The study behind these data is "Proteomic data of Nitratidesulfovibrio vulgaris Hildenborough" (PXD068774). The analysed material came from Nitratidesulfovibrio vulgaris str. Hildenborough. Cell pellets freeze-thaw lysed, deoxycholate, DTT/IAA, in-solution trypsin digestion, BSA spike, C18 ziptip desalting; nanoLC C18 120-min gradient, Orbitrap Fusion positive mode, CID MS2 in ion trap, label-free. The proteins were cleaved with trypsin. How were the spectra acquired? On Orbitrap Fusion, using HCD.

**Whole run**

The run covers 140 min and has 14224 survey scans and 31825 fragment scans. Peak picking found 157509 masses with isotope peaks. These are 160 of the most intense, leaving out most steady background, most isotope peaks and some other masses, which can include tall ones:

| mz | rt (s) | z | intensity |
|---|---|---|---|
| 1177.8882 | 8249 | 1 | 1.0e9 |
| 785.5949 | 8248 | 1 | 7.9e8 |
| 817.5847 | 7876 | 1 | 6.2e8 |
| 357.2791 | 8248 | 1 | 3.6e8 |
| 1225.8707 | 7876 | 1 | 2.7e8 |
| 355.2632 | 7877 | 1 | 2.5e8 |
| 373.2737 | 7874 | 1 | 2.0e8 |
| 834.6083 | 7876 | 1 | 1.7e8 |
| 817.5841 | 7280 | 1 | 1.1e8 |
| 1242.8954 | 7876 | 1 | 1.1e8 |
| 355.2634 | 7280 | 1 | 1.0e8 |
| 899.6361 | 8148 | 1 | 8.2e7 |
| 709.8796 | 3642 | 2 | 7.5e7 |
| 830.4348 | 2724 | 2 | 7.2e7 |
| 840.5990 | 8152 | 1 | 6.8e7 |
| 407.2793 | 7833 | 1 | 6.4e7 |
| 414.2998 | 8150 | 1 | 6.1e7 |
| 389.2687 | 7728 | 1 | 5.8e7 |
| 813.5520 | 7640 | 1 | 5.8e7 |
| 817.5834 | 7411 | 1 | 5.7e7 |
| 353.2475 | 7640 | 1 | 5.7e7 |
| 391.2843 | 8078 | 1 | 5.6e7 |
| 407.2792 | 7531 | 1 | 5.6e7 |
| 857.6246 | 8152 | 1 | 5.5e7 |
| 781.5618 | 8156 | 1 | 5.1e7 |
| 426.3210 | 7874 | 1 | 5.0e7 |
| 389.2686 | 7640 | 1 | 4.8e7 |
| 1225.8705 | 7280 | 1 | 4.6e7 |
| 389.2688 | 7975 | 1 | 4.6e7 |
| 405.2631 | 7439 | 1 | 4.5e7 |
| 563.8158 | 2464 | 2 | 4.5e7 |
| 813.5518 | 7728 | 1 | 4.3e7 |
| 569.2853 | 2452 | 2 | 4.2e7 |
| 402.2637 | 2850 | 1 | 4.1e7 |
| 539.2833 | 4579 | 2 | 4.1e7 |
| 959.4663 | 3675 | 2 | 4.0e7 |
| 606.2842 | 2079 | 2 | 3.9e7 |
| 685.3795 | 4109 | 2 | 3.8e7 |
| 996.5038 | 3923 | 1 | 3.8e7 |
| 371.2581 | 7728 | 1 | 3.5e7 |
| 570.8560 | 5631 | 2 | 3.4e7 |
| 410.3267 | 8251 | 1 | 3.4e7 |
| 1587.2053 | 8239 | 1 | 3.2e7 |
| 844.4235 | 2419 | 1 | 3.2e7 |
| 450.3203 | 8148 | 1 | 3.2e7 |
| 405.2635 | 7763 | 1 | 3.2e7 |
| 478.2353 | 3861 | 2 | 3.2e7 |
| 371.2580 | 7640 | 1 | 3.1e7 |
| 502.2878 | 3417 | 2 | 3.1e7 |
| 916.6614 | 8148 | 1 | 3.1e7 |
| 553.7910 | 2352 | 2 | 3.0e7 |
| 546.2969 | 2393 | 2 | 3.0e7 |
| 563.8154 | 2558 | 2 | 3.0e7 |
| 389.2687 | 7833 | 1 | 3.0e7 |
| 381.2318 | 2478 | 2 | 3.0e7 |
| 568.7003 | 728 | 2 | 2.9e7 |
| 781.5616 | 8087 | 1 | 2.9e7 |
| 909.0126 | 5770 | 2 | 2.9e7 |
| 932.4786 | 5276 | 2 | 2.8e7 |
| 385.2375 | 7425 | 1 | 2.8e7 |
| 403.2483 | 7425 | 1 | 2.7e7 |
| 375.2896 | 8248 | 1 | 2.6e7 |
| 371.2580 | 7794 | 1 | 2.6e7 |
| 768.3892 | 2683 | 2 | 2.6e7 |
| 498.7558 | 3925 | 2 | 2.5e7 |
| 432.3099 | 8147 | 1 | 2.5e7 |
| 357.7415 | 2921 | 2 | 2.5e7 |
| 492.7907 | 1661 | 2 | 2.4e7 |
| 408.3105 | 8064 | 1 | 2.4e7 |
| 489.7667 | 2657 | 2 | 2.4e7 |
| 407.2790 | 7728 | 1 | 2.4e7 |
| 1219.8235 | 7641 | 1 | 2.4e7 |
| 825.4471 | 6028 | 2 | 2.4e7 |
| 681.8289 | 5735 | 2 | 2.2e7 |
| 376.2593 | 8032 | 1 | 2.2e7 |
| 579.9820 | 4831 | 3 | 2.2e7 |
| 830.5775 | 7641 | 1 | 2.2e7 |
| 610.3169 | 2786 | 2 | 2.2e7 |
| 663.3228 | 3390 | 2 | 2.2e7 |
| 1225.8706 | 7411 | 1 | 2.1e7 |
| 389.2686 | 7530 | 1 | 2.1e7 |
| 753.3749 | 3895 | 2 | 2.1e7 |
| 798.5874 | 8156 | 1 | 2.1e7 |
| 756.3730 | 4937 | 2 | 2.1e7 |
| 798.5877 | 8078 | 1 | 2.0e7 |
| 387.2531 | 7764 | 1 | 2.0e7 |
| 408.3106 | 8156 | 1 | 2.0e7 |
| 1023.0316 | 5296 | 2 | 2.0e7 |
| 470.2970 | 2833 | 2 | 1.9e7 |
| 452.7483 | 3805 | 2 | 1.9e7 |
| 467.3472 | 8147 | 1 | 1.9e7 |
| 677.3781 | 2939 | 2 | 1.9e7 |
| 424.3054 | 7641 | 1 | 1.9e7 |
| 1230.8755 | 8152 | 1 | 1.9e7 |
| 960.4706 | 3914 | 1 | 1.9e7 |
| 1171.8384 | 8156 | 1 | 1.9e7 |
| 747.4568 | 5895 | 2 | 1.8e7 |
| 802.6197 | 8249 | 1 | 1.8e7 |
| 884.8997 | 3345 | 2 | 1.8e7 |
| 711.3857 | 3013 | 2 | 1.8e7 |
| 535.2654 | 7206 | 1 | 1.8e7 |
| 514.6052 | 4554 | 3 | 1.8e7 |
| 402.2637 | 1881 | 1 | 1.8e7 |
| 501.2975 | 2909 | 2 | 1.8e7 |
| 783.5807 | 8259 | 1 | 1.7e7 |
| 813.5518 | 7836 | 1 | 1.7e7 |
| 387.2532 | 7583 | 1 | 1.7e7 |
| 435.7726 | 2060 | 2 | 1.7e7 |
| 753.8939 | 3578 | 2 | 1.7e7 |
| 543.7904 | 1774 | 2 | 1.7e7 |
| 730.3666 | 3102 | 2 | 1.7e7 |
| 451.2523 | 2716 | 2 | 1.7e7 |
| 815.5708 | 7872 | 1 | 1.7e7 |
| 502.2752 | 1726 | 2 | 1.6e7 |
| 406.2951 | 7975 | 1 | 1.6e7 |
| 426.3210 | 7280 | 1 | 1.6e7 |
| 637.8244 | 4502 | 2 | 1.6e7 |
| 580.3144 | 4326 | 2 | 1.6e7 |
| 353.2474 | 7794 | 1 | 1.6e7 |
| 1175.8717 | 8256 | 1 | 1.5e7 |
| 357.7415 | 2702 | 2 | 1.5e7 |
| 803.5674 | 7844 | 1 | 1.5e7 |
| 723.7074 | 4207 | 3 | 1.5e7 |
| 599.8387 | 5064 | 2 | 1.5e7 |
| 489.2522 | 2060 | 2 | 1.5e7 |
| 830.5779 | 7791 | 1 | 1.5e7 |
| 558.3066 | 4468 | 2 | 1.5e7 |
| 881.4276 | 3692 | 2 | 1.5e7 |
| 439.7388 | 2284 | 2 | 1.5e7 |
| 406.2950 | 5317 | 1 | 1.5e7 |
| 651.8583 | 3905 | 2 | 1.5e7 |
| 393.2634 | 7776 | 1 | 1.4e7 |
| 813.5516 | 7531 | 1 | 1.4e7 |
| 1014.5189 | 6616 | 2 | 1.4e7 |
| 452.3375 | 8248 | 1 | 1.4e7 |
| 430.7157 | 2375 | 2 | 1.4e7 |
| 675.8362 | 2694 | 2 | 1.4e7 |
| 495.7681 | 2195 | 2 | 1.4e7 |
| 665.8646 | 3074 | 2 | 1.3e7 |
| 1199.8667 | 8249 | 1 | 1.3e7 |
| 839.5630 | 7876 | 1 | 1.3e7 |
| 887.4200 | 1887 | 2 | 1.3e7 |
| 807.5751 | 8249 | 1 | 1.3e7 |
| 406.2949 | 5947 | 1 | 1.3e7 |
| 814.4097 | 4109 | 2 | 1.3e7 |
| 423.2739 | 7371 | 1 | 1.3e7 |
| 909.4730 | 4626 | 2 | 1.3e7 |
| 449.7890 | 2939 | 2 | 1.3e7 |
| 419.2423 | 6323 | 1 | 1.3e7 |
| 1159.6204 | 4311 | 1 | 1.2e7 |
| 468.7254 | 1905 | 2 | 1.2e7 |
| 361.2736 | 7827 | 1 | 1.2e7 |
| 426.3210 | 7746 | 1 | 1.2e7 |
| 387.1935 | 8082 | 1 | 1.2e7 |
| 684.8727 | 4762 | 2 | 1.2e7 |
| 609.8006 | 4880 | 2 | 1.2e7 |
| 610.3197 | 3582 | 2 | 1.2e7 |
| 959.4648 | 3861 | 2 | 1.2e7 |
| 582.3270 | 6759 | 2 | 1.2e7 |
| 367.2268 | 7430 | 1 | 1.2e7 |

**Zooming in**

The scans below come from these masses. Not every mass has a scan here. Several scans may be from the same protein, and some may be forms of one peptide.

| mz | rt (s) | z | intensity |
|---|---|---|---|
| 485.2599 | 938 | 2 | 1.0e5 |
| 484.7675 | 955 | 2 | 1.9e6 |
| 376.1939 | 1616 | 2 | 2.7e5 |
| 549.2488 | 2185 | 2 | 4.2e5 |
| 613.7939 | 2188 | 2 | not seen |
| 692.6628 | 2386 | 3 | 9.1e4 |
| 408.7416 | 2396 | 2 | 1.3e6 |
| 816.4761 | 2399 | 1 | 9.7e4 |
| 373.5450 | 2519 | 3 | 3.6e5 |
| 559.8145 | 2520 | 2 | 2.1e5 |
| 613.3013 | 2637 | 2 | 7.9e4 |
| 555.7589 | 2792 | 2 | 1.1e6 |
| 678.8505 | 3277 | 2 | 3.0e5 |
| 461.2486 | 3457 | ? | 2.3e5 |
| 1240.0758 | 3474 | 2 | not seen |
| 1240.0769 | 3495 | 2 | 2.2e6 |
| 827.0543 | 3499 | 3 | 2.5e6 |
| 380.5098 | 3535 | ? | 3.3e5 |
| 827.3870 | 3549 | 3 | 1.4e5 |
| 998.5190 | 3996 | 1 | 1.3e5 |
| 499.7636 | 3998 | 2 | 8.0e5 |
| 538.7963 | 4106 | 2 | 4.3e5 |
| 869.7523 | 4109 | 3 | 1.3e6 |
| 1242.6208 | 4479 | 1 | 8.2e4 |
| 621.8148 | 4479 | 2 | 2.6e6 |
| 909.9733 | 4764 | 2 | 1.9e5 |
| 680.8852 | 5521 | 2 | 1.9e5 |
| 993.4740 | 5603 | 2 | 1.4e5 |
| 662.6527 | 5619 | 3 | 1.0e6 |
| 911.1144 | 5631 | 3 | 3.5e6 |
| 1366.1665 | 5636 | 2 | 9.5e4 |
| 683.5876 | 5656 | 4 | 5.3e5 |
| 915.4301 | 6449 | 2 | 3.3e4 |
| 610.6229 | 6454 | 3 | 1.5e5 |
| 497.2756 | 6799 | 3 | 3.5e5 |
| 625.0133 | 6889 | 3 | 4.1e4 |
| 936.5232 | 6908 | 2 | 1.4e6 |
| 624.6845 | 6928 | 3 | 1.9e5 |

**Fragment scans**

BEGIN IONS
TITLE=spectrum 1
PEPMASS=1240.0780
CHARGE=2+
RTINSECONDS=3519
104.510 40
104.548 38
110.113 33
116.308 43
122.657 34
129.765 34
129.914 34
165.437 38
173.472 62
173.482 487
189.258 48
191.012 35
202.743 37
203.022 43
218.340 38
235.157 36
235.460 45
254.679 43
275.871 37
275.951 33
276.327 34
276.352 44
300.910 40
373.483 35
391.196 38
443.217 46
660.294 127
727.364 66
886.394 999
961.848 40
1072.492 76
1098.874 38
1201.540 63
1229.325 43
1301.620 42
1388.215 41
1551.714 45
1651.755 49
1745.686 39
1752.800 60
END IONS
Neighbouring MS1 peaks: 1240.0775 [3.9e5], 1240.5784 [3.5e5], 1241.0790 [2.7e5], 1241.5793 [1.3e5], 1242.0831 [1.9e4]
Suggested sequence: ALEEAGGVTTSYVESVPEGPDSER [90%]
Peak labels: 391.196 = y3+, 660.294 = y6+, 886.394 = y8+, 1072.492 = y10+, 1201.540 = y11+, 1651.755 = y15+, 1752.800 = y16+, 443.217 = b4+, 727.364 = b8+

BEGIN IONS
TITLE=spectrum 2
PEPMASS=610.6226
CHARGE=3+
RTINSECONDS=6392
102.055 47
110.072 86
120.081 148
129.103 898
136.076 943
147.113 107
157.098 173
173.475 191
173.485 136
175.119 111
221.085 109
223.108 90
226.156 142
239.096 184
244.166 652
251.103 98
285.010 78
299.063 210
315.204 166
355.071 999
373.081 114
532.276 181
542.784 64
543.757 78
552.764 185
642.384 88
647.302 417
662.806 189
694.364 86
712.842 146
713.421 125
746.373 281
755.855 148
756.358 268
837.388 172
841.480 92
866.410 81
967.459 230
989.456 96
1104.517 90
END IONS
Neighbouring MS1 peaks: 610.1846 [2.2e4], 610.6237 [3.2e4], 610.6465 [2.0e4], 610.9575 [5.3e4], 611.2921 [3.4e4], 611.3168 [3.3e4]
Suggested sequence: GVYSVGYHTDMSAFAPK [99%]
Peak labels: 147.113 = y1+, 244.166 = y2+, 315.204 = y3+, 866.410 = y8+, 967.459 = y9+, 1104.517 = y10+, 552.764 = y10++, 662.806 = y12++, 755.855 = y14++, 837.388 = y15++, 157.098 = b2+, 226.156 = y2-H2O+, 543.757 = y10-H2O++, 129.103 = a2+, 223.108 = int. YS-CO, 251.103 = int. YS, 110.072 = immonium H, 120.081 = immonium F, 136.076 = immonium Y, 756.358 = y14++ M+1

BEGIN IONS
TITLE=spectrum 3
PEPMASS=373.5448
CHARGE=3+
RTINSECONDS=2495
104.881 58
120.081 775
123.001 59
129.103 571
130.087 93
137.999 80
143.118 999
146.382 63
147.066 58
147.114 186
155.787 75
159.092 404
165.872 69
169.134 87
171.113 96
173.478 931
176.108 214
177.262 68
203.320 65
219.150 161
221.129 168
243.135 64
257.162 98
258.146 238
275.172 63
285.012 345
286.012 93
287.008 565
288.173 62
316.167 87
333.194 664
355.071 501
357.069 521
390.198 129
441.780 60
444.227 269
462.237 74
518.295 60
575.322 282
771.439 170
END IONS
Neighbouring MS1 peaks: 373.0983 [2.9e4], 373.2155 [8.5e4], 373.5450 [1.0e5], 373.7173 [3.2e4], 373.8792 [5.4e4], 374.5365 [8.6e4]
Suggested sequence: VFTGPVKDQK [99%]
Peak labels: 147.114 = y1+, 275.172 = y2+, 390.198 = y3+, 518.295 = y4+, 771.439 = y7+, 129.103 = y1-H2O+, 130.087 = y1-NH3+, 257.162 = y2-H2O+, 258.146 = y2-NH3+, 219.150 = a2+, 120.081 = immonium F

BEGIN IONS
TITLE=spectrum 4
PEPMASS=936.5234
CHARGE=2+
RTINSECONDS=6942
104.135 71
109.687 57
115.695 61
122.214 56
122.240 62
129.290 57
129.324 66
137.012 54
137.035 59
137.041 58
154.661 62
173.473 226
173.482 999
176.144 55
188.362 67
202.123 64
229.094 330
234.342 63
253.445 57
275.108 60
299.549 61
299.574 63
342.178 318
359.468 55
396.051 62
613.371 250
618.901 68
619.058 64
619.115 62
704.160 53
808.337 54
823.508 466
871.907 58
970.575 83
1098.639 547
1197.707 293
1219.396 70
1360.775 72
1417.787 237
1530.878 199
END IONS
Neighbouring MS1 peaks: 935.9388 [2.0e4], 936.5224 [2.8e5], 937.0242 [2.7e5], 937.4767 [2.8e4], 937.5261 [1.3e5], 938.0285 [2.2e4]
Suggested sequence: NNILGYVGAFPIPEVIR [99%]
Peak labels: 613.371 = y5+, 823.508 = y7+, 970.575 = y8+, 1098.639 = y10+, 1197.707 = y11+, 1360.775 = y12+, 1417.787 = y13+, 1530.878 = y14+, 229.094 = b2+, 342.178 = b3+

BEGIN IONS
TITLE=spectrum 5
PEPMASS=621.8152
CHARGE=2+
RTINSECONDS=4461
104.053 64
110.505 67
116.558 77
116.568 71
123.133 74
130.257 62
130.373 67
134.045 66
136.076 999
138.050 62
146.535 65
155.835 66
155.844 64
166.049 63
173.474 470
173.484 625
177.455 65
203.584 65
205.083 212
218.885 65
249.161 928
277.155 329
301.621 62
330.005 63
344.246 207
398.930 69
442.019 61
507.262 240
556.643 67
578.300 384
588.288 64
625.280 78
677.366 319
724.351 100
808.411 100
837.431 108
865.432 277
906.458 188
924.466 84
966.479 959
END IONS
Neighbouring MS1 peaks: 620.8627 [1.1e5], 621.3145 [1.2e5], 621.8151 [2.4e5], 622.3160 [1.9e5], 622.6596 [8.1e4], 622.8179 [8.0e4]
Suggested sequence: YLTGMVAGAMTK [99%]
Peak labels: 507.262 = y5+, 578.300 = y6+, 677.366 = y7+, 808.411 = y8+, 865.432 = y9+, 966.479 = y10+, 277.155 = b2+, 249.161 = a2+, 104.053 = immonium M, 136.076 = immonium Y

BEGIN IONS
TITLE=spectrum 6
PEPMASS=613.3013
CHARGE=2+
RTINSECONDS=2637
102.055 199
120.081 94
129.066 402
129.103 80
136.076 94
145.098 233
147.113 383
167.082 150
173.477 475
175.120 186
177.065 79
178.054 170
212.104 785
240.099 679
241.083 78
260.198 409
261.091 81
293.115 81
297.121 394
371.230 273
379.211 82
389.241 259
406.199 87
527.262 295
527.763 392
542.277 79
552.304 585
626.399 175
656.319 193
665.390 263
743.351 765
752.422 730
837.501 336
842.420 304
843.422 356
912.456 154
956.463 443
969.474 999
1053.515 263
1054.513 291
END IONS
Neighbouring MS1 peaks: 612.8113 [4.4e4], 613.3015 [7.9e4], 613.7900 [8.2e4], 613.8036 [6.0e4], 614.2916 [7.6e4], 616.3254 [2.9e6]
Suggested sequence: TAPNVSNYFGR [99%]
Peak labels: 175.120 = y1+, 379.211 = y3+, 542.277 = y4+, 656.319 = y5+, 743.351 = y6+, 842.420 = y7+, 956.463 = y8+, 1053.515 = y9+, 527.262 = y9++, 145.098 = a2+, 120.081 = immonium F, 136.076 = immonium Y, 1054.513 = y9+ M+1
Probably co-isolated: EQGC(cam)SLYELK (2+), giving 147.113 = y1+, 260.198 = y2+, 389.241 = y3+, 552.304 = y4+, 665.390 = y5+, 752.422 = y6+, 912.456 = y7+, 969.474 = y8+

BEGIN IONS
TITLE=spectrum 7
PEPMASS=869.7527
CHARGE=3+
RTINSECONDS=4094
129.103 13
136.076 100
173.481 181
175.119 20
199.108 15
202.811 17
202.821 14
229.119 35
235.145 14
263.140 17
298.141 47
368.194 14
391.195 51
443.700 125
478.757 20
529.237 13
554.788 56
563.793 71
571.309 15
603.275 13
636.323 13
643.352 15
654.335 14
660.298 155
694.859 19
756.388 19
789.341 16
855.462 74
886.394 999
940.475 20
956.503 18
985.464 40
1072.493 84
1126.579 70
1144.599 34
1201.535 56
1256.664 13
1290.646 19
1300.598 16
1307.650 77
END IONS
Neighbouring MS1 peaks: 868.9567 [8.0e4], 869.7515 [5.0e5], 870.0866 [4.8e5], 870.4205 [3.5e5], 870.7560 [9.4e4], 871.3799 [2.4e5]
Compared with scan 1, this peptide measures about 128.09 Da heavier. Shared peaks include scan 1's y3+, y6+, y8+, y10+ and y11+. Shifted by that mass: scan 1's b4+ to 571.309 (b5+ here), b8+ to 855.462 (b9+ here).
Suggested sequence: KALEEAGGVTTSYVESVPEGPDSER [99%]
Peak labels: 175.119 = y1+, 391.195 = y3+, 603.275 = y5+, 660.298 = y6+, 789.341 = y7+, 886.394 = y8+, 443.700 = y8++, 985.464 = y9+, 1072.493 = y10+, 1201.535 = y11+, 1300.598 = y12+, 571.309 = b5+, 756.388 = b8+, 855.462 = b9+, 956.503 = b10+, 478.757 = b10++, 1144.599 = b12+, 1307.650 = b13+, 654.335 = b13++, 1126.579 = b12-H2O+, 563.793 = b12-H2O++, 694.859 = b14-H2O++, 229.119 = int. VE, 235.145 = int. YV-CO, 263.140 = int. YV, 136.076 = immonium Y

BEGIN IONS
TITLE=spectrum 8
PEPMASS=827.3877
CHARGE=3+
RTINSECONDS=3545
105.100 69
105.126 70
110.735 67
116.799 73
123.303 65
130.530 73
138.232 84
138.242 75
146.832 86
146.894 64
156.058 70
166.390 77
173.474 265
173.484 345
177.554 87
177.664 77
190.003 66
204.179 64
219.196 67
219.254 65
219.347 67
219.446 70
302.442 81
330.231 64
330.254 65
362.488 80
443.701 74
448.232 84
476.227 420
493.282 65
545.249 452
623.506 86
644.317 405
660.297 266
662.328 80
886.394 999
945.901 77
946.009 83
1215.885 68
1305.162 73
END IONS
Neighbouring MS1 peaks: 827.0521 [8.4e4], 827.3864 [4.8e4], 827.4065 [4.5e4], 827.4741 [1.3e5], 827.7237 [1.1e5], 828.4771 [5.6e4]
Suggested sequence: ALEEAGGVTTSYVESVPEGPDSER with an M+1 precursor [55%]
Peak labels: 660.297 = y6+, 886.394 = y8+, 443.701 = y8++

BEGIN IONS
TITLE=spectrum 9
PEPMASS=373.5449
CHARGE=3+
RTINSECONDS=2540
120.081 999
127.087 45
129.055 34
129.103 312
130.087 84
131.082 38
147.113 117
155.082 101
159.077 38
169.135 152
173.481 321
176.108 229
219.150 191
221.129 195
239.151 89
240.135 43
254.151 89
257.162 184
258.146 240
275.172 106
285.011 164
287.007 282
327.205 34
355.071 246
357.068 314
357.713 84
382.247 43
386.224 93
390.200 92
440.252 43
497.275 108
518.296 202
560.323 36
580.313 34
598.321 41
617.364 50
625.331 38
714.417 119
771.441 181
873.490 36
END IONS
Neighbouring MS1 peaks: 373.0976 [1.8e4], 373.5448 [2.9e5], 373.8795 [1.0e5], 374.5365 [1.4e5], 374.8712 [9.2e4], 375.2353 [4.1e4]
Same precursor as scan 3. Recurring here: scan 3's y1+, y2+, y3+, y4+ and y7+.
Suggested sequence: VFTGPVKDQK [99%]
Peak labels: 147.113 = y1+, 275.172 = y2+, 390.200 = y3+, 518.296 = y4+, 617.364 = y5+, 714.417 = y6+, 357.713 = y6++, 771.441 = y7+, 386.224 = y7++, 129.103 = y1-H2O+, 130.087 = y1-NH3+, 257.162 = y2-H2O+, 258.146 = y2-NH3+, 219.150 = a2+, 127.087 = int. GP-CO, 131.082 = int. TG-CO, 155.082 = int. GP, 159.077 = int. TG, 254.151 = int. GPV, 382.247 = int. GPVK, 440.252 = int. PVKD, 120.081 = immonium F

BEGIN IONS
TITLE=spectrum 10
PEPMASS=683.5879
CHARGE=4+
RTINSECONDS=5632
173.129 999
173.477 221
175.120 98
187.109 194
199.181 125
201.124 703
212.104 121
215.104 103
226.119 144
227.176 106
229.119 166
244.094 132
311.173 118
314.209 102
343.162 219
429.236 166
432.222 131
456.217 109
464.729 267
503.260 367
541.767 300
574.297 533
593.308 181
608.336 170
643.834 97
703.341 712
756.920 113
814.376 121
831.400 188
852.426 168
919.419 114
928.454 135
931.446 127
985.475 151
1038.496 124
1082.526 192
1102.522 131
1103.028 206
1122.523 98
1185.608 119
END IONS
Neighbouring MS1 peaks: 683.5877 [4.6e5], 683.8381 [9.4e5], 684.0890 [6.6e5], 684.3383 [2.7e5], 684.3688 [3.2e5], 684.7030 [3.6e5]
Suggested sequence: SLLDVGADVIAQHQDSPGPQEAAQER [99%]
Peak labels: 175.120 = y1+, 432.222 = y3+, 503.260 = y4+, 574.297 = y5+, 703.341 = y6+, 831.400 = y7+, 928.454 = y8+, 464.729 = y8++, 985.475 = y9+, 1082.526 = y10+, 541.767 = y10++, 931.446 = y17++, 1038.496 = y19++, 1102.522 = y21++, 201.124 = b2+, 314.209 = b3+, 429.236 = b4+, 814.376 = y7-NH3+, 456.217 = y8-NH3++, 173.129 = a2+, 187.109 = int. DV-CO, 199.181 = int. LL-CO, 215.104 = int. DV, 226.119 = int. PQ, 227.176 = int. LL, 229.119 = int. LD, 244.094 = int. QD, 343.162 = int. DVGA, 1103.028 = y21++ M+1

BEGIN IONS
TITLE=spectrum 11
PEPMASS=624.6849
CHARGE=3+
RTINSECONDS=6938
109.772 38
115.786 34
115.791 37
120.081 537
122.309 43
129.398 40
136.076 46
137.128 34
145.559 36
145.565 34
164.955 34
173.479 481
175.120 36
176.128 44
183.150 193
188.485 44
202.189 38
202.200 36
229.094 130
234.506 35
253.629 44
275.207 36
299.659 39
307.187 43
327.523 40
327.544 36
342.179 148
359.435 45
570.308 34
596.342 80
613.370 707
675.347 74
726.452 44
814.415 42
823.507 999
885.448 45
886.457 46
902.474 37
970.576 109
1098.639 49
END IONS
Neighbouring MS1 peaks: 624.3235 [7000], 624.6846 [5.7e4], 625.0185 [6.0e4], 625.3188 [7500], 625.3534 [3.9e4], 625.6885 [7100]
Same neutral mass as scan 4, at another charge and at about the same time. The peaks in common include that scan's b2+, b3+, y5+, y7+, y8+ and y10+.
Suggested sequence: NNILGYVGAFPIPEVIR [99%]
Peak labels: 175.120 = y1+, 613.370 = y5+, 307.187 = y5++, 726.452 = y6+, 823.507 = y7+, 970.576 = y8+, 1098.639 = y10+, 229.094 = b2+, 342.179 = b3+, 675.347 = b6+, 902.474 = b9+, 596.342 = y5-NH3+, 814.415 = b8-NH3+, 885.448 = b9-NH3+, 120.081 = immonium F, 136.076 = immonium Y, 886.457 = b9-NH3+ M+1

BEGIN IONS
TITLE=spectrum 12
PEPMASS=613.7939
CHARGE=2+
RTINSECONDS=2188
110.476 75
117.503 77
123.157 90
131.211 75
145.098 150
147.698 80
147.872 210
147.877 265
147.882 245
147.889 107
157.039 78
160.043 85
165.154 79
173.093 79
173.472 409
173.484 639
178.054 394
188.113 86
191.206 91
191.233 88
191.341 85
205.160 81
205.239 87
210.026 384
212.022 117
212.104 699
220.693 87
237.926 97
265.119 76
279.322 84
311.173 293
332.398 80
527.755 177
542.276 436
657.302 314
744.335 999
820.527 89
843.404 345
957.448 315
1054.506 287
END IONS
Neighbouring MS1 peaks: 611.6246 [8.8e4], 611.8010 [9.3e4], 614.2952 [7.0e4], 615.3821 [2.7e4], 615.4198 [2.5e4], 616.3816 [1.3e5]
Against scan 6, the neutral mass is about 0.99 Da heavier. Shared peaks include scan 6's y4+. Moved by the same mass: that scan's y5+ to 657.302, y6+ to 744.335, y7+ to 843.404, y8+ to 957.448, y9+ to 1054.506.
Suggested sequence: TAPNVSN(deam)YFGR [99%]
Peak labels: 542.276 = y4+, 657.302 = y5+, 744.335 = y6+, 843.404 = y7+, 957.448 = y8+, 1054.506 = y9+, 527.755 = y9++, 173.093 = b2+, 145.098 = a2+, 311.173 = int. PNV

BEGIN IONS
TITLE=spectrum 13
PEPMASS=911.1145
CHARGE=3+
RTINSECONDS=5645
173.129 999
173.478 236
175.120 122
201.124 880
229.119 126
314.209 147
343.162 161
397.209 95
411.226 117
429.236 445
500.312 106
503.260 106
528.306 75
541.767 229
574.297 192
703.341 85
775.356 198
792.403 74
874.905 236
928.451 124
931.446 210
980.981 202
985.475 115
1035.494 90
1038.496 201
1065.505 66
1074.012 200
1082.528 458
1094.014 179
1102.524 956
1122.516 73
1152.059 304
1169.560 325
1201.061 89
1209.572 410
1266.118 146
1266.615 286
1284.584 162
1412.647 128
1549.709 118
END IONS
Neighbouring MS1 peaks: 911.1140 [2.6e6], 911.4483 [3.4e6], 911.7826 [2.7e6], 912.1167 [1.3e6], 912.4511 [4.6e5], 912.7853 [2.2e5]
Same neutral mass as scan 10, at another charge and at about the same time. The peaks in common include that scan's y6+, y8+, y9+, y10+, y10++, y17++, y19++ and y21++.
Suggested sequence: SLLDVGADVIAQHQDSPGPQEAAQER [99%]
Peak labels: 175.120 = y1+, 503.260 = y4+, 574.297 = y5+, 703.341 = y6+, 928.451 = y8+, 985.475 = y9+, 1082.528 = y10+, 541.767 = y10++, 1169.560 = y11+, 1284.584 = y12+, 1412.647 = y13+, 1549.709 = y14+, 775.356 = y14++, 874.905 = y16++, 931.446 = y17++, 980.981 = y18++, 1038.496 = y19++, 1074.012 = y20++, 1102.524 = y21++, 1152.059 = y22++, 1209.572 = y23++, 1266.118 = y24++, 201.124 = b2+, 314.209 = b3+, 429.236 = b4+, 528.306 = b5+, 1065.505 = y10-NH3+, 1094.014 = y21-NH3++, 1201.061 = y23-NH3++, 411.226 = b4-H2O+, 173.129 = a2+, 500.312 = a5+, 229.119 = int. LD, 343.162 = int. DVGA, 1266.615 = y24++ M+1

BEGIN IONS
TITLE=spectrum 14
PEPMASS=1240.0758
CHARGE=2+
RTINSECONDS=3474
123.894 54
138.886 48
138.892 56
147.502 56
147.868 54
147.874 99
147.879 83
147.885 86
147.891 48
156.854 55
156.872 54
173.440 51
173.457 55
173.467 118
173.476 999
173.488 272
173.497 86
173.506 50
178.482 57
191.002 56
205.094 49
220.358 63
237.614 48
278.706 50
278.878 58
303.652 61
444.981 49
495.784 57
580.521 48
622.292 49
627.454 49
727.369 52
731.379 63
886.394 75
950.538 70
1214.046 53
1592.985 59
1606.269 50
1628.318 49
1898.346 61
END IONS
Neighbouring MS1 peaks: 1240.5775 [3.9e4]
Suggested sequence: ALEEAGGVTTSYVESVPEGPDSER [60%]
Peak labels: 886.394 = y8+, 727.369 = b8+

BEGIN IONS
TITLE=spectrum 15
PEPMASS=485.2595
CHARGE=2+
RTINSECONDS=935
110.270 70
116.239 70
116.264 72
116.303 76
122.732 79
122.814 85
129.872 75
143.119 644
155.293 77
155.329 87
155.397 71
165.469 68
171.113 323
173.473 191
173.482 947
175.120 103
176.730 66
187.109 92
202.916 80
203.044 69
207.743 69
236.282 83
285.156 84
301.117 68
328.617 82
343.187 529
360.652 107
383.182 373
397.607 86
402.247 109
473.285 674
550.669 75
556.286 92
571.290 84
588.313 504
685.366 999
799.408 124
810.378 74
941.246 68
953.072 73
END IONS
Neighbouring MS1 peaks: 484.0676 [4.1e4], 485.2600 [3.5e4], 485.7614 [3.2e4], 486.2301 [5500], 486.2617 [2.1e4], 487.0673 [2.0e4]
Suggested sequence: AVNPN(deam)AQVR [99%]
Peak labels: 175.120 = y1+, 402.247 = y3+, 473.285 = y4+, 588.313 = y5+, 685.366 = y6+, 343.187 = y6++, 799.408 = y7+, 171.113 = b2+, 285.156 = b3+, 571.290 = y5-NH3+, 143.119 = a2+

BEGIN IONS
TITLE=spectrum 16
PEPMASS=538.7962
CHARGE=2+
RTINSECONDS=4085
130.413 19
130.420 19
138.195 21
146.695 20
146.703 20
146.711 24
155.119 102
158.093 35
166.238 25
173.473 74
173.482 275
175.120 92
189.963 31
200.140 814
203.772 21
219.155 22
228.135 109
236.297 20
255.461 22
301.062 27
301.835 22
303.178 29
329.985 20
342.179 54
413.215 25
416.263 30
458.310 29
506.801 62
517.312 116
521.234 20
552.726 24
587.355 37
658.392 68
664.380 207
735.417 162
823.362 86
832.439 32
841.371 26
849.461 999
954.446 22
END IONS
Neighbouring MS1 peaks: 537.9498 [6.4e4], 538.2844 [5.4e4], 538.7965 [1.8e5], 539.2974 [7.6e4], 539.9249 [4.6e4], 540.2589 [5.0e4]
Suggested sequence: (cam)-GINAFTLGAR [70%]
Peak labels: 175.120 = y1+, 303.178 = y3+, 416.263 = y4+, 517.312 = y5+, 664.380 = y6+, 735.417 = y7+, 849.461 = y8+, 228.135 = b2+, 342.179 = b3+, 413.215 = b4+, 158.093 = y1-NH3+, 832.439 = y8-NH3+, 200.140 = a2+

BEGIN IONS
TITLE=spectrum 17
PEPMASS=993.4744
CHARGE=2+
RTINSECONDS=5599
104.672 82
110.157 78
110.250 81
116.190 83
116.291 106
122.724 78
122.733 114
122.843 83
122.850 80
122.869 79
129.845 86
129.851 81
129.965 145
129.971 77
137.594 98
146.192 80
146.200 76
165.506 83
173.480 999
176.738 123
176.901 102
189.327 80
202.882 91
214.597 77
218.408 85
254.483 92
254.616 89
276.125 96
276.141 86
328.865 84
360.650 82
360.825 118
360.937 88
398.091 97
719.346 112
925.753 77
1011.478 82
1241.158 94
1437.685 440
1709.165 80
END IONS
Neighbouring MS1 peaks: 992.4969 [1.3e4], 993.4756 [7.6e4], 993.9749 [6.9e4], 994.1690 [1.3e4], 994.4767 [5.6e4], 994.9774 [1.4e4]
Suggested sequence: VASQYPDITFLHC(cam)SGYK [60%]
Peak labels: 1011.478 = y8+, 1437.685 = y12+, 719.346 = y12++

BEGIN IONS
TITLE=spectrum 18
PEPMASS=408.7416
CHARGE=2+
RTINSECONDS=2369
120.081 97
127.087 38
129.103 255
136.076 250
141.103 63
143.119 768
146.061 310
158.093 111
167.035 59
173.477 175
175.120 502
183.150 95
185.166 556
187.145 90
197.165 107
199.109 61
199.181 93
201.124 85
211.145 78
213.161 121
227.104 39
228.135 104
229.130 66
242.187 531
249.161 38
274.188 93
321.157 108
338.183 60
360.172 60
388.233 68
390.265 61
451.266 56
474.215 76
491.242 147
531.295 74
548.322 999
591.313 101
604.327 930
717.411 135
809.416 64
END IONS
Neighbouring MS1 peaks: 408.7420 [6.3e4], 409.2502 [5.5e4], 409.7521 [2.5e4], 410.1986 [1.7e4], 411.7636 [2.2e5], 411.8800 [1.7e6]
Suggested sequence: VILNMAR [98%]
Peak labels: 175.120 = y1+, 491.242 = y4+, 604.327 = y5+, 717.411 = y6+, 213.161 = b2+, 158.093 = y1-NH3+, 229.130 = y2-NH3+, 360.172 = y3-NH3+, 474.215 = y4-NH3+, 185.166 = a2+

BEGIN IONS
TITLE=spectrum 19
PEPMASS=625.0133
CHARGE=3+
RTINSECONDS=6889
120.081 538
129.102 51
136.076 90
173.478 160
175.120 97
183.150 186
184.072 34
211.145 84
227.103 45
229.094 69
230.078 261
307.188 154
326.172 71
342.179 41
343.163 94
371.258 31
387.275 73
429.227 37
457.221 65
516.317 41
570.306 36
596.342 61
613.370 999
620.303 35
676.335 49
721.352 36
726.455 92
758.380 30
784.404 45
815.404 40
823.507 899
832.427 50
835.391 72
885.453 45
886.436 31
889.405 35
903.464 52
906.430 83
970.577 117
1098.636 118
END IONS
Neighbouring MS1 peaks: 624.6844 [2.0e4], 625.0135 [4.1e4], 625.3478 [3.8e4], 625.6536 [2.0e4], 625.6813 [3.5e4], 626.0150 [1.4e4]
Compared with scan 11, the neutral mass is about 0.99 Da heavier. Shared peaks include scan 11's y1+, y5+, y5++, y6+, y7+, y8+ and y10+. Shifted by that mass: that scan's b2+ to 230.078, b3+ to 343.163, b6+ to 676.335, b9+ to 903.464.
Suggested sequence: NN(deam)ILGYVGAFPIPEVIR [65%] or N(deam)NILGYVGAFPIPEVIR [35%]
Peak labels, taking the likeliest candidate: 175.120 = y1+, 387.275 = y3+, 516.317 = y4+, 613.370 = y5+, 307.188 = y5++, 726.455 = y6+, 823.507 = y7+, 970.577 = y8+, 1098.636 = y10+, 230.078 = b2+, 343.163 = b3+, 676.335 = b6+, 832.427 = b8+, 903.464 = b9+, 596.342 = y5-NH3+, 758.380 = b7-NH3+, 815.404 = b8-NH3+, 885.453 = b9-H2O+, 886.436 = b9-NH3+, 183.150 = int. PI-CO, 211.145 = int. PI, 227.103 = int. PE, 326.172 = int. PEV, 120.081 = immonium F, 136.076 = immonium Y

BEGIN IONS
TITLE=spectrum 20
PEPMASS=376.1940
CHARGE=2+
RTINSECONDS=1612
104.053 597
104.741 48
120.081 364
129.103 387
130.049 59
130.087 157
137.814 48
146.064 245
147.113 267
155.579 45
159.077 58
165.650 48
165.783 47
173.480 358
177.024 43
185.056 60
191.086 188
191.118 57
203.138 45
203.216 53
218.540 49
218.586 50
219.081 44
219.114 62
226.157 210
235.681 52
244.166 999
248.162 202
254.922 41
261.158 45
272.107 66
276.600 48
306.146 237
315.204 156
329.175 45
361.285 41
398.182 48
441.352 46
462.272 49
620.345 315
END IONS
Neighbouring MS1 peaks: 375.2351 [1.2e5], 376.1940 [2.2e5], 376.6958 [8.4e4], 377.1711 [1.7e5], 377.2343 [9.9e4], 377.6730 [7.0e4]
Compared with scan 2, the neutral mass is about 1078.47 Da lighter. Recurring here: scan 2's y1+, y2+ and y3+.
Suggested sequence: MSAFAPK [99%]
Peak labels: 147.113 = y1+, 244.166 = y2+, 315.204 = y3+, 462.272 = y4+, 620.345 = y6+, 219.081 = b2+, 129.103 = y1-H2O+, 130.087 = y1-NH3+, 226.157 = y2-H2O+, 272.107 = b3-H2O+, 191.086 = a2+, 159.077 = int. SA, 191.118 = int. AF-CO, 219.114 = int. AF, 306.146 = int. SAF, 104.053 = immonium M, 120.081 = immonium F

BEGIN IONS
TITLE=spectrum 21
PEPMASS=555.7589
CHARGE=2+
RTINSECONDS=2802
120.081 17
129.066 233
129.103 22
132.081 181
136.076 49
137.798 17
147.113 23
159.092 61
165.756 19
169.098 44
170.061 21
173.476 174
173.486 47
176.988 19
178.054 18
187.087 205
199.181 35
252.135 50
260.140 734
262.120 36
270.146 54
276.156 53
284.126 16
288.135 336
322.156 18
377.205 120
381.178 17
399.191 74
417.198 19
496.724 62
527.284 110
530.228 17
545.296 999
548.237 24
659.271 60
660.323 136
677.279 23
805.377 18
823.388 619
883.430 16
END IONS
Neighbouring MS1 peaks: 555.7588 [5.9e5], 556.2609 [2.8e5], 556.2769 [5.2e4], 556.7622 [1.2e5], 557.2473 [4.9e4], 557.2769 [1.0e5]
Suggested sequence: TWYDPATEK [99%]
Peak labels: 147.113 = y1+, 276.156 = y2+, 377.205 = y3+, 545.296 = y5+, 660.323 = y6+, 823.388 = y7+, 288.135 = b2+, 129.103 = y1-H2O+, 527.284 = y5-H2O+, 805.377 = y7-H2O+, 496.724 = y8-NH3++, 260.140 = a2+, 169.098 = int. PA, 252.135 = int. PAT-H2O, 270.146 = int. PAT, 284.126 = int. DPA, 399.191 = int. PATE, 136.076 = immonium Y, 159.092 = immonium W

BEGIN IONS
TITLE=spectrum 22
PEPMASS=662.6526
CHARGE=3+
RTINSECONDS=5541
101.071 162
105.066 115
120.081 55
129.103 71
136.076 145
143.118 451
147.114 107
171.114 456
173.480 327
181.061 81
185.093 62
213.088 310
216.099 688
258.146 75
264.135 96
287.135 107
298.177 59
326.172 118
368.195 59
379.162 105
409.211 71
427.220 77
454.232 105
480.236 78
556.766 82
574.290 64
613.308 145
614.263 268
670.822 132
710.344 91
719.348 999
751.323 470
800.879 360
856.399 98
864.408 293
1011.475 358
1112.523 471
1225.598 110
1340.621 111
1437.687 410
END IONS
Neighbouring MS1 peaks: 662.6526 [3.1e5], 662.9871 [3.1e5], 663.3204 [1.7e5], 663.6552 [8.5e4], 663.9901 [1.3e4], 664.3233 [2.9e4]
Suggested sequence: VASQYPDITFLHC(cam)SGYK [99%]
Peak labels: 147.114 = y1+, 454.232 = y4+, 614.263 = y5+, 751.323 = y6+, 864.408 = y7+, 1011.475 = y8+, 1112.523 = y9+, 556.766 = y9++, 1225.598 = y10+, 613.308 = y10++, 670.822 = y11++, 1437.687 = y12+, 719.348 = y12++, 800.879 = y13++, 171.114 = b2+, 258.146 = b3+, 129.103 = y1-H2O+, 710.344 = y12-H2O++, 856.399 = y14-NH3++, 368.195 = b4-H2O+, 143.118 = a2+, 185.093 = int. PD-CO, 213.088 = int. PD, 216.099 = int. SQ, 287.135 = int. ASQ, 326.172 = int. PDI, 379.162 = int. SQY, 427.220 = int. PDIT, 574.290 = int. PDITF, 101.071 = immonium Q, 120.081 = immonium F, 136.076 = immonium Y

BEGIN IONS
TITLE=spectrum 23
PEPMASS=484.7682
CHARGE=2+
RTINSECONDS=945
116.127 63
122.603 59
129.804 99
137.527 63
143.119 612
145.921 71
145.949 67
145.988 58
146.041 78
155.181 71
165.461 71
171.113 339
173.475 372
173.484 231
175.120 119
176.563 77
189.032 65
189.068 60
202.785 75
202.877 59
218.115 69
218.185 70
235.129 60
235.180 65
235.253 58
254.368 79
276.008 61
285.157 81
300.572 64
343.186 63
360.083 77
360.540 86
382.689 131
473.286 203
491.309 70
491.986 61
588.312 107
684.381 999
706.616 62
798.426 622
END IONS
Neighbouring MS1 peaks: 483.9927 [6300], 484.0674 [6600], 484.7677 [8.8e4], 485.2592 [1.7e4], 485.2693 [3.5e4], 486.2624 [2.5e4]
Against scan 15, the neutral mass is about 0.98 Da lighter. Shared peaks include scan 15's b2+, b3+, y1+ and y4+. Moved by the same mass: that scan's y6+ to 684.381, y7+ to 798.426.
Suggested sequence: AVNPNAQVR [95%]
Peak labels: 175.120 = y1+, 473.286 = y4+, 684.381 = y6+, 798.426 = y7+, 171.113 = b2+, 285.157 = b3+, 143.119 = a2+

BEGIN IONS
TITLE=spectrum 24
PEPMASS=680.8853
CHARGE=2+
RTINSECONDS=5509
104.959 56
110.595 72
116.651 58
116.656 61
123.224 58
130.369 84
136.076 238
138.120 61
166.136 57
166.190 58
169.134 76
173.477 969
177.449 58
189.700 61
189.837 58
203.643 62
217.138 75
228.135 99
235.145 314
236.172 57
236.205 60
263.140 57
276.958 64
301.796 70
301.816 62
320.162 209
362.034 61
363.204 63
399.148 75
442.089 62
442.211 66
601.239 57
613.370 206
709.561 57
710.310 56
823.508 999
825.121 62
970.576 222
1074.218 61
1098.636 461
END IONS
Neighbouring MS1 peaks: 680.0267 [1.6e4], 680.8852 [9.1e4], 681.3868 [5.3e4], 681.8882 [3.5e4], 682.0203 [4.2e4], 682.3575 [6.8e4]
Relative to scan 4, this peptide measures about 511.28 Da lighter. The peaks in common include that scan's y5+, y7+, y8+ and y10+.
Suggested sequence: YVGAFPIPEVIR [90%]
Peak labels: 613.370 = y5+, 823.508 = y7+, 970.576 = y8+, 1098.636 = y10+, 263.140 = b2+, 320.162 = b3+, 235.145 = a2+, 228.135 = int. VGA, 136.076 = immonium Y

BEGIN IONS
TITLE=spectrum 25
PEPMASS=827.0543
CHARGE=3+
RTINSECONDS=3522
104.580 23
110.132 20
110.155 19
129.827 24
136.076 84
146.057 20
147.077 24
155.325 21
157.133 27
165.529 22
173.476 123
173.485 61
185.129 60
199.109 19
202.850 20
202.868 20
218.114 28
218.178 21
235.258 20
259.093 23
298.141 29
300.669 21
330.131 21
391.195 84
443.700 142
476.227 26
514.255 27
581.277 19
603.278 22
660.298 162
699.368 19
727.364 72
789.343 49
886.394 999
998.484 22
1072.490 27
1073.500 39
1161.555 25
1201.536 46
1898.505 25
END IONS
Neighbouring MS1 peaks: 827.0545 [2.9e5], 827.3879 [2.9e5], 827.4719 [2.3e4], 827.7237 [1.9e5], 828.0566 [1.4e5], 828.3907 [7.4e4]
The same neutral mass as scan 1, at another charge and at about the same time. Shared peaks include that scan's b8+, y3+, y6+, y8+, y10+ and y11+.
Suggested sequence: ALEEAGGVTTSYVESVPEGPDSER [90%]
Peak labels: 391.195 = y3+, 603.278 = y5+, 660.298 = y6+, 789.343 = y7+, 886.394 = y8+, 443.700 = y8++, 1072.490 = y10+, 1201.536 = y11+, 185.129 = b2+, 514.255 = b5+, 727.364 = b8+, 998.484 = b11-H2O+, 1161.555 = b12-H2O+, 157.133 = a2+, 699.368 = a8+, 259.093 = int. EE, 330.131 = int. EEA, 136.076 = immonium Y

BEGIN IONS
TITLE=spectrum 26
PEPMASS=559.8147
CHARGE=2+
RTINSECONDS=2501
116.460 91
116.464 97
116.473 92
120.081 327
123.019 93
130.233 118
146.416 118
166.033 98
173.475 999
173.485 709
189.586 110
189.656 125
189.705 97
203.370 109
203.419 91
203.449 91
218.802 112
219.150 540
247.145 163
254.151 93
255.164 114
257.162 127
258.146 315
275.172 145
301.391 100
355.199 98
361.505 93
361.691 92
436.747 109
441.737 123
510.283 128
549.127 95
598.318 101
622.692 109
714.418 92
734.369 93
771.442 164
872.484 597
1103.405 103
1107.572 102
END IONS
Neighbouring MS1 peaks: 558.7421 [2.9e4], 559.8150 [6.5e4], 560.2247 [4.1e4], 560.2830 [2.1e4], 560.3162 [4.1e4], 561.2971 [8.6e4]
The same neutral mass as scan 9, in a different charge state. The peaks in common include that scan's y2+, y6+ and y7+.
Suggested sequence: VFTGPVKDQK [99%]
Peak labels: 275.172 = y2+, 714.418 = y6+, 771.442 = y7+, 872.484 = y8+, 436.747 = y8++, 510.283 = y9++, 247.145 = b2+, 257.162 = y2-H2O+, 258.146 = y2-NH3+, 219.150 = a2+, 254.151 = int. GPV, 355.199 = int. TGPV, 120.081 = immonium F

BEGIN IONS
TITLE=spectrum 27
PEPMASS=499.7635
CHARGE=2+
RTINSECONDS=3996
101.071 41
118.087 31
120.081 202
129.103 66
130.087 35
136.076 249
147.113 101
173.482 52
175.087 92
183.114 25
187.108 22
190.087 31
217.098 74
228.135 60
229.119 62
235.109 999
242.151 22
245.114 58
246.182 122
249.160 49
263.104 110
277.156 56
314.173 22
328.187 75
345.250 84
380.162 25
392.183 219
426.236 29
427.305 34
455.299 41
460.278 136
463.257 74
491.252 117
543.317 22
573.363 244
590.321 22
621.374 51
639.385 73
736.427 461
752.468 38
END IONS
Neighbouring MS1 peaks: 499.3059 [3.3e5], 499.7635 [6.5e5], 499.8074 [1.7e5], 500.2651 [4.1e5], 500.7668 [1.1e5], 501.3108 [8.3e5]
Suggested sequence: DFYLDVVK [99%]
Peak labels: 147.113 = y1+, 246.182 = y2+, 345.250 = y3+, 460.278 = y4+, 573.363 = y5+, 736.427 = y6+, 263.104 = b2+, 129.103 = y1-H2O+, 130.087 = y1-NH3+, 235.109 = a2+, 491.252 = parent-NH3++, 229.119 = int. LD, 249.160 = int. YL-CO, 277.156 = int. YL, 314.173 = int. DVV, 328.187 = int. LDV, 392.183 = int. YLD, 120.081 = immonium F, 136.076 = immonium Y

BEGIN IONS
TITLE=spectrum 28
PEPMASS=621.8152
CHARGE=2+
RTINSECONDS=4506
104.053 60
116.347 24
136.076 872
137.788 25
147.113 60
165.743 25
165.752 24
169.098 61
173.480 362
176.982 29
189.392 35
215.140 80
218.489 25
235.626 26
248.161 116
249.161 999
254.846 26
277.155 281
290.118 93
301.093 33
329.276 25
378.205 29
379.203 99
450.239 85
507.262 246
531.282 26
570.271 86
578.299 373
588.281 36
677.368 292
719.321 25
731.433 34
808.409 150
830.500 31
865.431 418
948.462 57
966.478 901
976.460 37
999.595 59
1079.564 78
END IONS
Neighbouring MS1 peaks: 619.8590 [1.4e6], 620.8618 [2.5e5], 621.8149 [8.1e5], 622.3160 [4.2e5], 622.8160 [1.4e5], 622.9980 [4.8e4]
The same precursor as scan 5. Recurring here: scan 5's b2+, y5+, y6+, y7+, y8+, y9+ and y10+.
Suggested sequence: YLTGMVAGAMTK [99%]
Peak labels: 147.113 = y1+, 248.161 = y2+, 379.203 = y3+, 450.239 = y4+, 507.262 = y5+, 578.299 = y6+, 677.368 = y7+, 808.409 = y8+, 865.431 = y9+, 966.478 = y10+, 1079.564 = y11+, 277.155 = b2+, 378.205 = b3+, 948.462 = y10-H2O+, 531.282 = y11-H2O++, 249.161 = a2+, 215.140 = int. LT, 290.118 = int. TGM, 104.053 = immonium M, 136.076 = immonium Y

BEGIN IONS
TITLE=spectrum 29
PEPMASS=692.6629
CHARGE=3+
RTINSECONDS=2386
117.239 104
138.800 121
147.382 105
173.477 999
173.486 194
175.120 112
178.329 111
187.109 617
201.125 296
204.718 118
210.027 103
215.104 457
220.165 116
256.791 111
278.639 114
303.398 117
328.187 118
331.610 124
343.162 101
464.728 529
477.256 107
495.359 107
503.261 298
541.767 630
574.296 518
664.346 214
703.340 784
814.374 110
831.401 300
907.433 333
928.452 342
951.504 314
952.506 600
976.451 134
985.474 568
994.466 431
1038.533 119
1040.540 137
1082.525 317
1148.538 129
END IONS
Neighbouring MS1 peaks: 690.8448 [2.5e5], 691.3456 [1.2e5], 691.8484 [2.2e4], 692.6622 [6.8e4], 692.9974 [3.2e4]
Relative to scan 13, the neutral mass is about 655.35 Da lighter. The peaks in common include that scan's y1+, y4+, y5+, y6+, y8+, y9+, y10+ and y10++.
Suggested sequence: DVIAQHQDSPGPQEAAQER [99%]
Peak labels: 175.120 = y1+, 503.261 = y4+, 574.296 = y5+, 703.340 = y6+, 831.401 = y7+, 928.452 = y8+, 464.728 = y8++, 985.474 = y9+, 1082.525 = y10+, 541.767 = y10++, 215.104 = b2+, 328.187 = b3+, 664.346 = b6+, 907.433 = b8+, 994.466 = b9+, 1148.538 = b11+, 814.374 = y7-NH3+, 976.451 = b9-H2O+, 187.109 = a2+

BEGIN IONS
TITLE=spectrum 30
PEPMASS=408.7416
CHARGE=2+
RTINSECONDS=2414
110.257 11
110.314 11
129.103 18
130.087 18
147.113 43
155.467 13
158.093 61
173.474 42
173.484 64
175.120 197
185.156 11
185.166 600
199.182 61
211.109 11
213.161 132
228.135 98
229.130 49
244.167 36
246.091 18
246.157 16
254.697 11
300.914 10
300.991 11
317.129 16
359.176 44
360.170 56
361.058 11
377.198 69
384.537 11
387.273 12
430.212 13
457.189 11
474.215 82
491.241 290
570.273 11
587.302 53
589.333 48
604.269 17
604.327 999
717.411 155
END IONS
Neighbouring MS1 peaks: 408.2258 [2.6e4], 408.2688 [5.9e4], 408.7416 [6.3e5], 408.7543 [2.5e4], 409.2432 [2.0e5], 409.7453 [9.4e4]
Same precursor as scan 18. Shared peaks include scan 18's b2+, y1+, y4+, y5+ and y6+.
Suggested sequence: VILNMAR [99%]
Peak labels: 175.120 = y1+, 246.157 = y2+, 377.198 = y3+, 491.241 = y4+, 604.327 = y5+, 717.411 = y6+, 213.161 = b2+, 158.093 = y1-NH3+, 229.130 = y2-NH3+, 360.170 = y3-NH3+, 474.215 = y4-NH3+, 587.302 = y5-NH3+, 185.166 = a2+, 228.135 = int. LN, 246.091 = int. NM, 317.129 = int. NMA, 359.176 = int. LNM, 430.212 = int. LNMA

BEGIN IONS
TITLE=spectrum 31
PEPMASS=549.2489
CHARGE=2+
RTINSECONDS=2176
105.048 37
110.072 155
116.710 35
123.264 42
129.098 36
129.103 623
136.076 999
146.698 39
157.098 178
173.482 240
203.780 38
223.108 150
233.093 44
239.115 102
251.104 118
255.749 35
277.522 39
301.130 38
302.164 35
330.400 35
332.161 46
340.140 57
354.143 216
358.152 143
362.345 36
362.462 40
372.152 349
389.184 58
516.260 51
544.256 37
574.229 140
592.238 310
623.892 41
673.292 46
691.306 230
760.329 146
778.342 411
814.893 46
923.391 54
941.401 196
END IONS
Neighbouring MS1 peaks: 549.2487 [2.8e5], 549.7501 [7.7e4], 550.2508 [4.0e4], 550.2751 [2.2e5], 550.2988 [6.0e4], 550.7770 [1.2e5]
Suggested sequence: GVYSVGYHTD [99%]
Peak labels: 372.152 = y3+, 592.238 = y5+, 691.306 = y6+, 778.342 = y7+, 941.401 = y8+, 157.098 = b2+, 354.143 = y3-H2O+, 574.229 = y5-H2O+, 673.292 = y6-H2O+, 760.329 = y7-H2O+, 923.391 = y8-H2O+, 389.184 = b4-H2O+, 129.103 = a2+, 223.108 = int. YS-CO, 233.093 = int. YS-H2O, 239.115 = int. HT, 251.104 = int. YS, 301.130 = int. YH, 358.152 = int. GYH, 110.072 = immonium H, 136.076 = immonium Y

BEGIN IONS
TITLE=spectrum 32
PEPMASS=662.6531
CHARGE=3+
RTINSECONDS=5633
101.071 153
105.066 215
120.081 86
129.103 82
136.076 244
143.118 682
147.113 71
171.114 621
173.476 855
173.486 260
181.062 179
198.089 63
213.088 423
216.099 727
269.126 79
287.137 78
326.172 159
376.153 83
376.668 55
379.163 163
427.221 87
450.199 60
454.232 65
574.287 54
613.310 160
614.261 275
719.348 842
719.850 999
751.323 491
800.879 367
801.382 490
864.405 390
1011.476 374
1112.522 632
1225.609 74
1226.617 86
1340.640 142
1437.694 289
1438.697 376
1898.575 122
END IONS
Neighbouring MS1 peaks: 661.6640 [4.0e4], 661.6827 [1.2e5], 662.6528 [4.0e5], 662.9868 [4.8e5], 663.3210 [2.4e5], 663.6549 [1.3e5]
Same precursor as scan 22, but 2 min later. Recurring here: scan 22's y7+, y8+, y9+, y10+, y10++, y12+, y12++ and y13++.
Suggested sequence: VASQYPDITFLHC(cam)SGYK [99%]
Peak labels: 147.113 = y1+, 454.232 = y4+, 614.261 = y5+, 751.323 = y6+, 864.405 = y7+, 1011.476 = y8+, 1112.522 = y9+, 1225.609 = y10+, 613.310 = y10++, 1340.640 = y11+, 1437.694 = y12+, 719.348 = y12++, 800.879 = y13++, 171.114 = b2+, 129.103 = y1-H2O+, 801.382 = b14-H2O++, 143.118 = a2+, 198.089 = int. SQ-H2O, 213.088 = int. PD, 216.099 = int. SQ, 269.126 = int. ASQ-H2O, 287.137 = int. ASQ, 326.172 = int. PDI, 376.153 = int. YPD, 379.163 = int. SQY, 427.221 = int. PDIT, 450.199 = int. ASQY, 574.287 = int. PDITF, 101.071 = immonium Q, 120.081 = immonium F, 136.076 = immonium Y, 719.850 = y12++ M+1, 1226.617 = y10+ M+1, 1438.697 = y12+ M+1

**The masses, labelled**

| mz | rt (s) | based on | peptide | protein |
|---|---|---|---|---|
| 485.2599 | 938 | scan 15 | AVNPN(deam)AQVR | Membrane protein, Bmp family (Q72D62) |
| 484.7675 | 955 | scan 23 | AVNPNAQVR | Membrane protein, Bmp family (Q72D62) |
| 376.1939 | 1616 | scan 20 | MSAFAPK | Membrane protein, Bmp family (Q72D62) |
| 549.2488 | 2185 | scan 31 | GVYSVGYHTD | Membrane protein, Bmp family (Q72D62) |
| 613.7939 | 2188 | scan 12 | TAPNVSN(deam)YFGR | Membrane protein, Bmp family (Q72D62) |
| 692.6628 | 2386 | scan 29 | DVIAQHQDSPGPQEAAQER | Membrane protein, Bmp family (Q72D62) |
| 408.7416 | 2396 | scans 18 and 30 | VILNMAR | Membrane protein, Bmp family (Q72D62) |
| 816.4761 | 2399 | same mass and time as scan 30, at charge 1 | VILNMAR | Membrane protein, Bmp family (Q72D62) |
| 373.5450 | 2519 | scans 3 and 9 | VFTGPVKDQK | Membrane protein, Bmp family (Q72D62) |
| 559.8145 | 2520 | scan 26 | VFTGPVKDQK | Membrane protein, Bmp family (Q72D62) |
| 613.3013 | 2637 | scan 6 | TAPNVSNYFGR | Membrane protein, Bmp family (Q72D62) |
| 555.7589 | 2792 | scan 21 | TWYDPATEK | Membrane protein, Bmp family (Q72D62) |
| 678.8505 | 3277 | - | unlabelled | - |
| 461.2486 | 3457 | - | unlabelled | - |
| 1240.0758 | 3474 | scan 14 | ALEEAGGVTTSYVESVPEGPDSER (uncertain) | Membrane protein, Bmp family (Q72D62), if the peptide is right |
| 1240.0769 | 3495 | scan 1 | ALEEAGGVTTSYVESVPEGPDSER | Membrane protein, Bmp family (Q72D62) |
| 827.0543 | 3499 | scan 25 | ALEEAGGVTTSYVESVPEGPDSER | Membrane protein, Bmp family (Q72D62) |
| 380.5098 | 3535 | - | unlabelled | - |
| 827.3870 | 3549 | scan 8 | ALEEAGGVTTSYVESVPEGPDSER with an M+1 precursor (uncertain) | Membrane protein, Bmp family (Q72D62), if the peptide is right |
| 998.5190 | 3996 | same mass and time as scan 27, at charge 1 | DFYLDVVK | Membrane protein, Bmp family (Q72D62) |
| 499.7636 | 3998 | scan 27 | DFYLDVVK | Membrane protein, Bmp family (Q72D62) |
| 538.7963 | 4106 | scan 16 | (cam)-GINAFTLGAR (uncertain) | Membrane protein, Bmp family (Q72D62), if the peptide is right |
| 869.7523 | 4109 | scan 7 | KALEEAGGVTTSYVESVPEGPDSER | Membrane protein, Bmp family (Q72D62) |
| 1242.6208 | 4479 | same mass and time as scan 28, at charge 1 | YLTGMVAGAMTK | Membrane protein, Bmp family (Q72D62) |
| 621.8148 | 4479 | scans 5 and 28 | YLTGMVAGAMTK | Membrane protein, Bmp family (Q72D62) |
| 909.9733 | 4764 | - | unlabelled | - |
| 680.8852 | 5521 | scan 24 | YVGAFPIPEVIR | Membrane protein, Bmp family (Q72D62) |
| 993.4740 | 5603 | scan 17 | VASQYPDITFLHC(cam)SGYK (uncertain) | Membrane protein, Bmp family (Q72D62), if the peptide is right |
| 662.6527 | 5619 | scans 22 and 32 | VASQYPDITFLHC(cam)SGYK | Membrane protein, Bmp family (Q72D62) |
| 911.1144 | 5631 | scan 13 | SLLDVGADVIAQHQDSPGPQEAAQER | Membrane protein, Bmp family (Q72D62) |
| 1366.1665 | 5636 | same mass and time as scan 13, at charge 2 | SLLDVGADVIAQHQDSPGPQEAAQER | Membrane protein, Bmp family (Q72D62) |
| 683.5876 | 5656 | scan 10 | SLLDVGADVIAQHQDSPGPQEAAQER | Membrane protein, Bmp family (Q72D62) |
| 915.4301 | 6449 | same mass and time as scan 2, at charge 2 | GVYSVGYHTDMSAFAPK | Membrane protein, Bmp family (Q72D62) |
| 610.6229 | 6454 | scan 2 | GVYSVGYHTDMSAFAPK | Membrane protein, Bmp family (Q72D62) |
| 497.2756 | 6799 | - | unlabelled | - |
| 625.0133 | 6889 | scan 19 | NN(deam)ILGYVGAFPIPEVIR (site uncertain) | Membrane protein, Bmp family (Q72D62) |
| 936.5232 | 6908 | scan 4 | NNILGYVGAFPIPEVIR | Membrane protein, Bmp family (Q72D62) |
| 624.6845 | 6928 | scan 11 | NNILGYVGAFPIPEVIR | Membrane protein, Bmp family (Q72D62) |

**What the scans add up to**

- Scans 1, 2, 3, 4, 5, 6, 7, 9, 10, 11, 12, 13, 15, 18, 19, 20, 21, 22, 23, 24, 25, 26, 27, 28, 29, 30, 31 and 32: 17 peptides of Membrane protein, Bmp family (DVU_1067, Q72D62). These scans cover residues 79-110, 130-157, 163-191, 202-210, 216-224, 229-271, 283-290 and 342-351 of its 382 residues. Scans 8, 14, 16 and 17 may belong here too.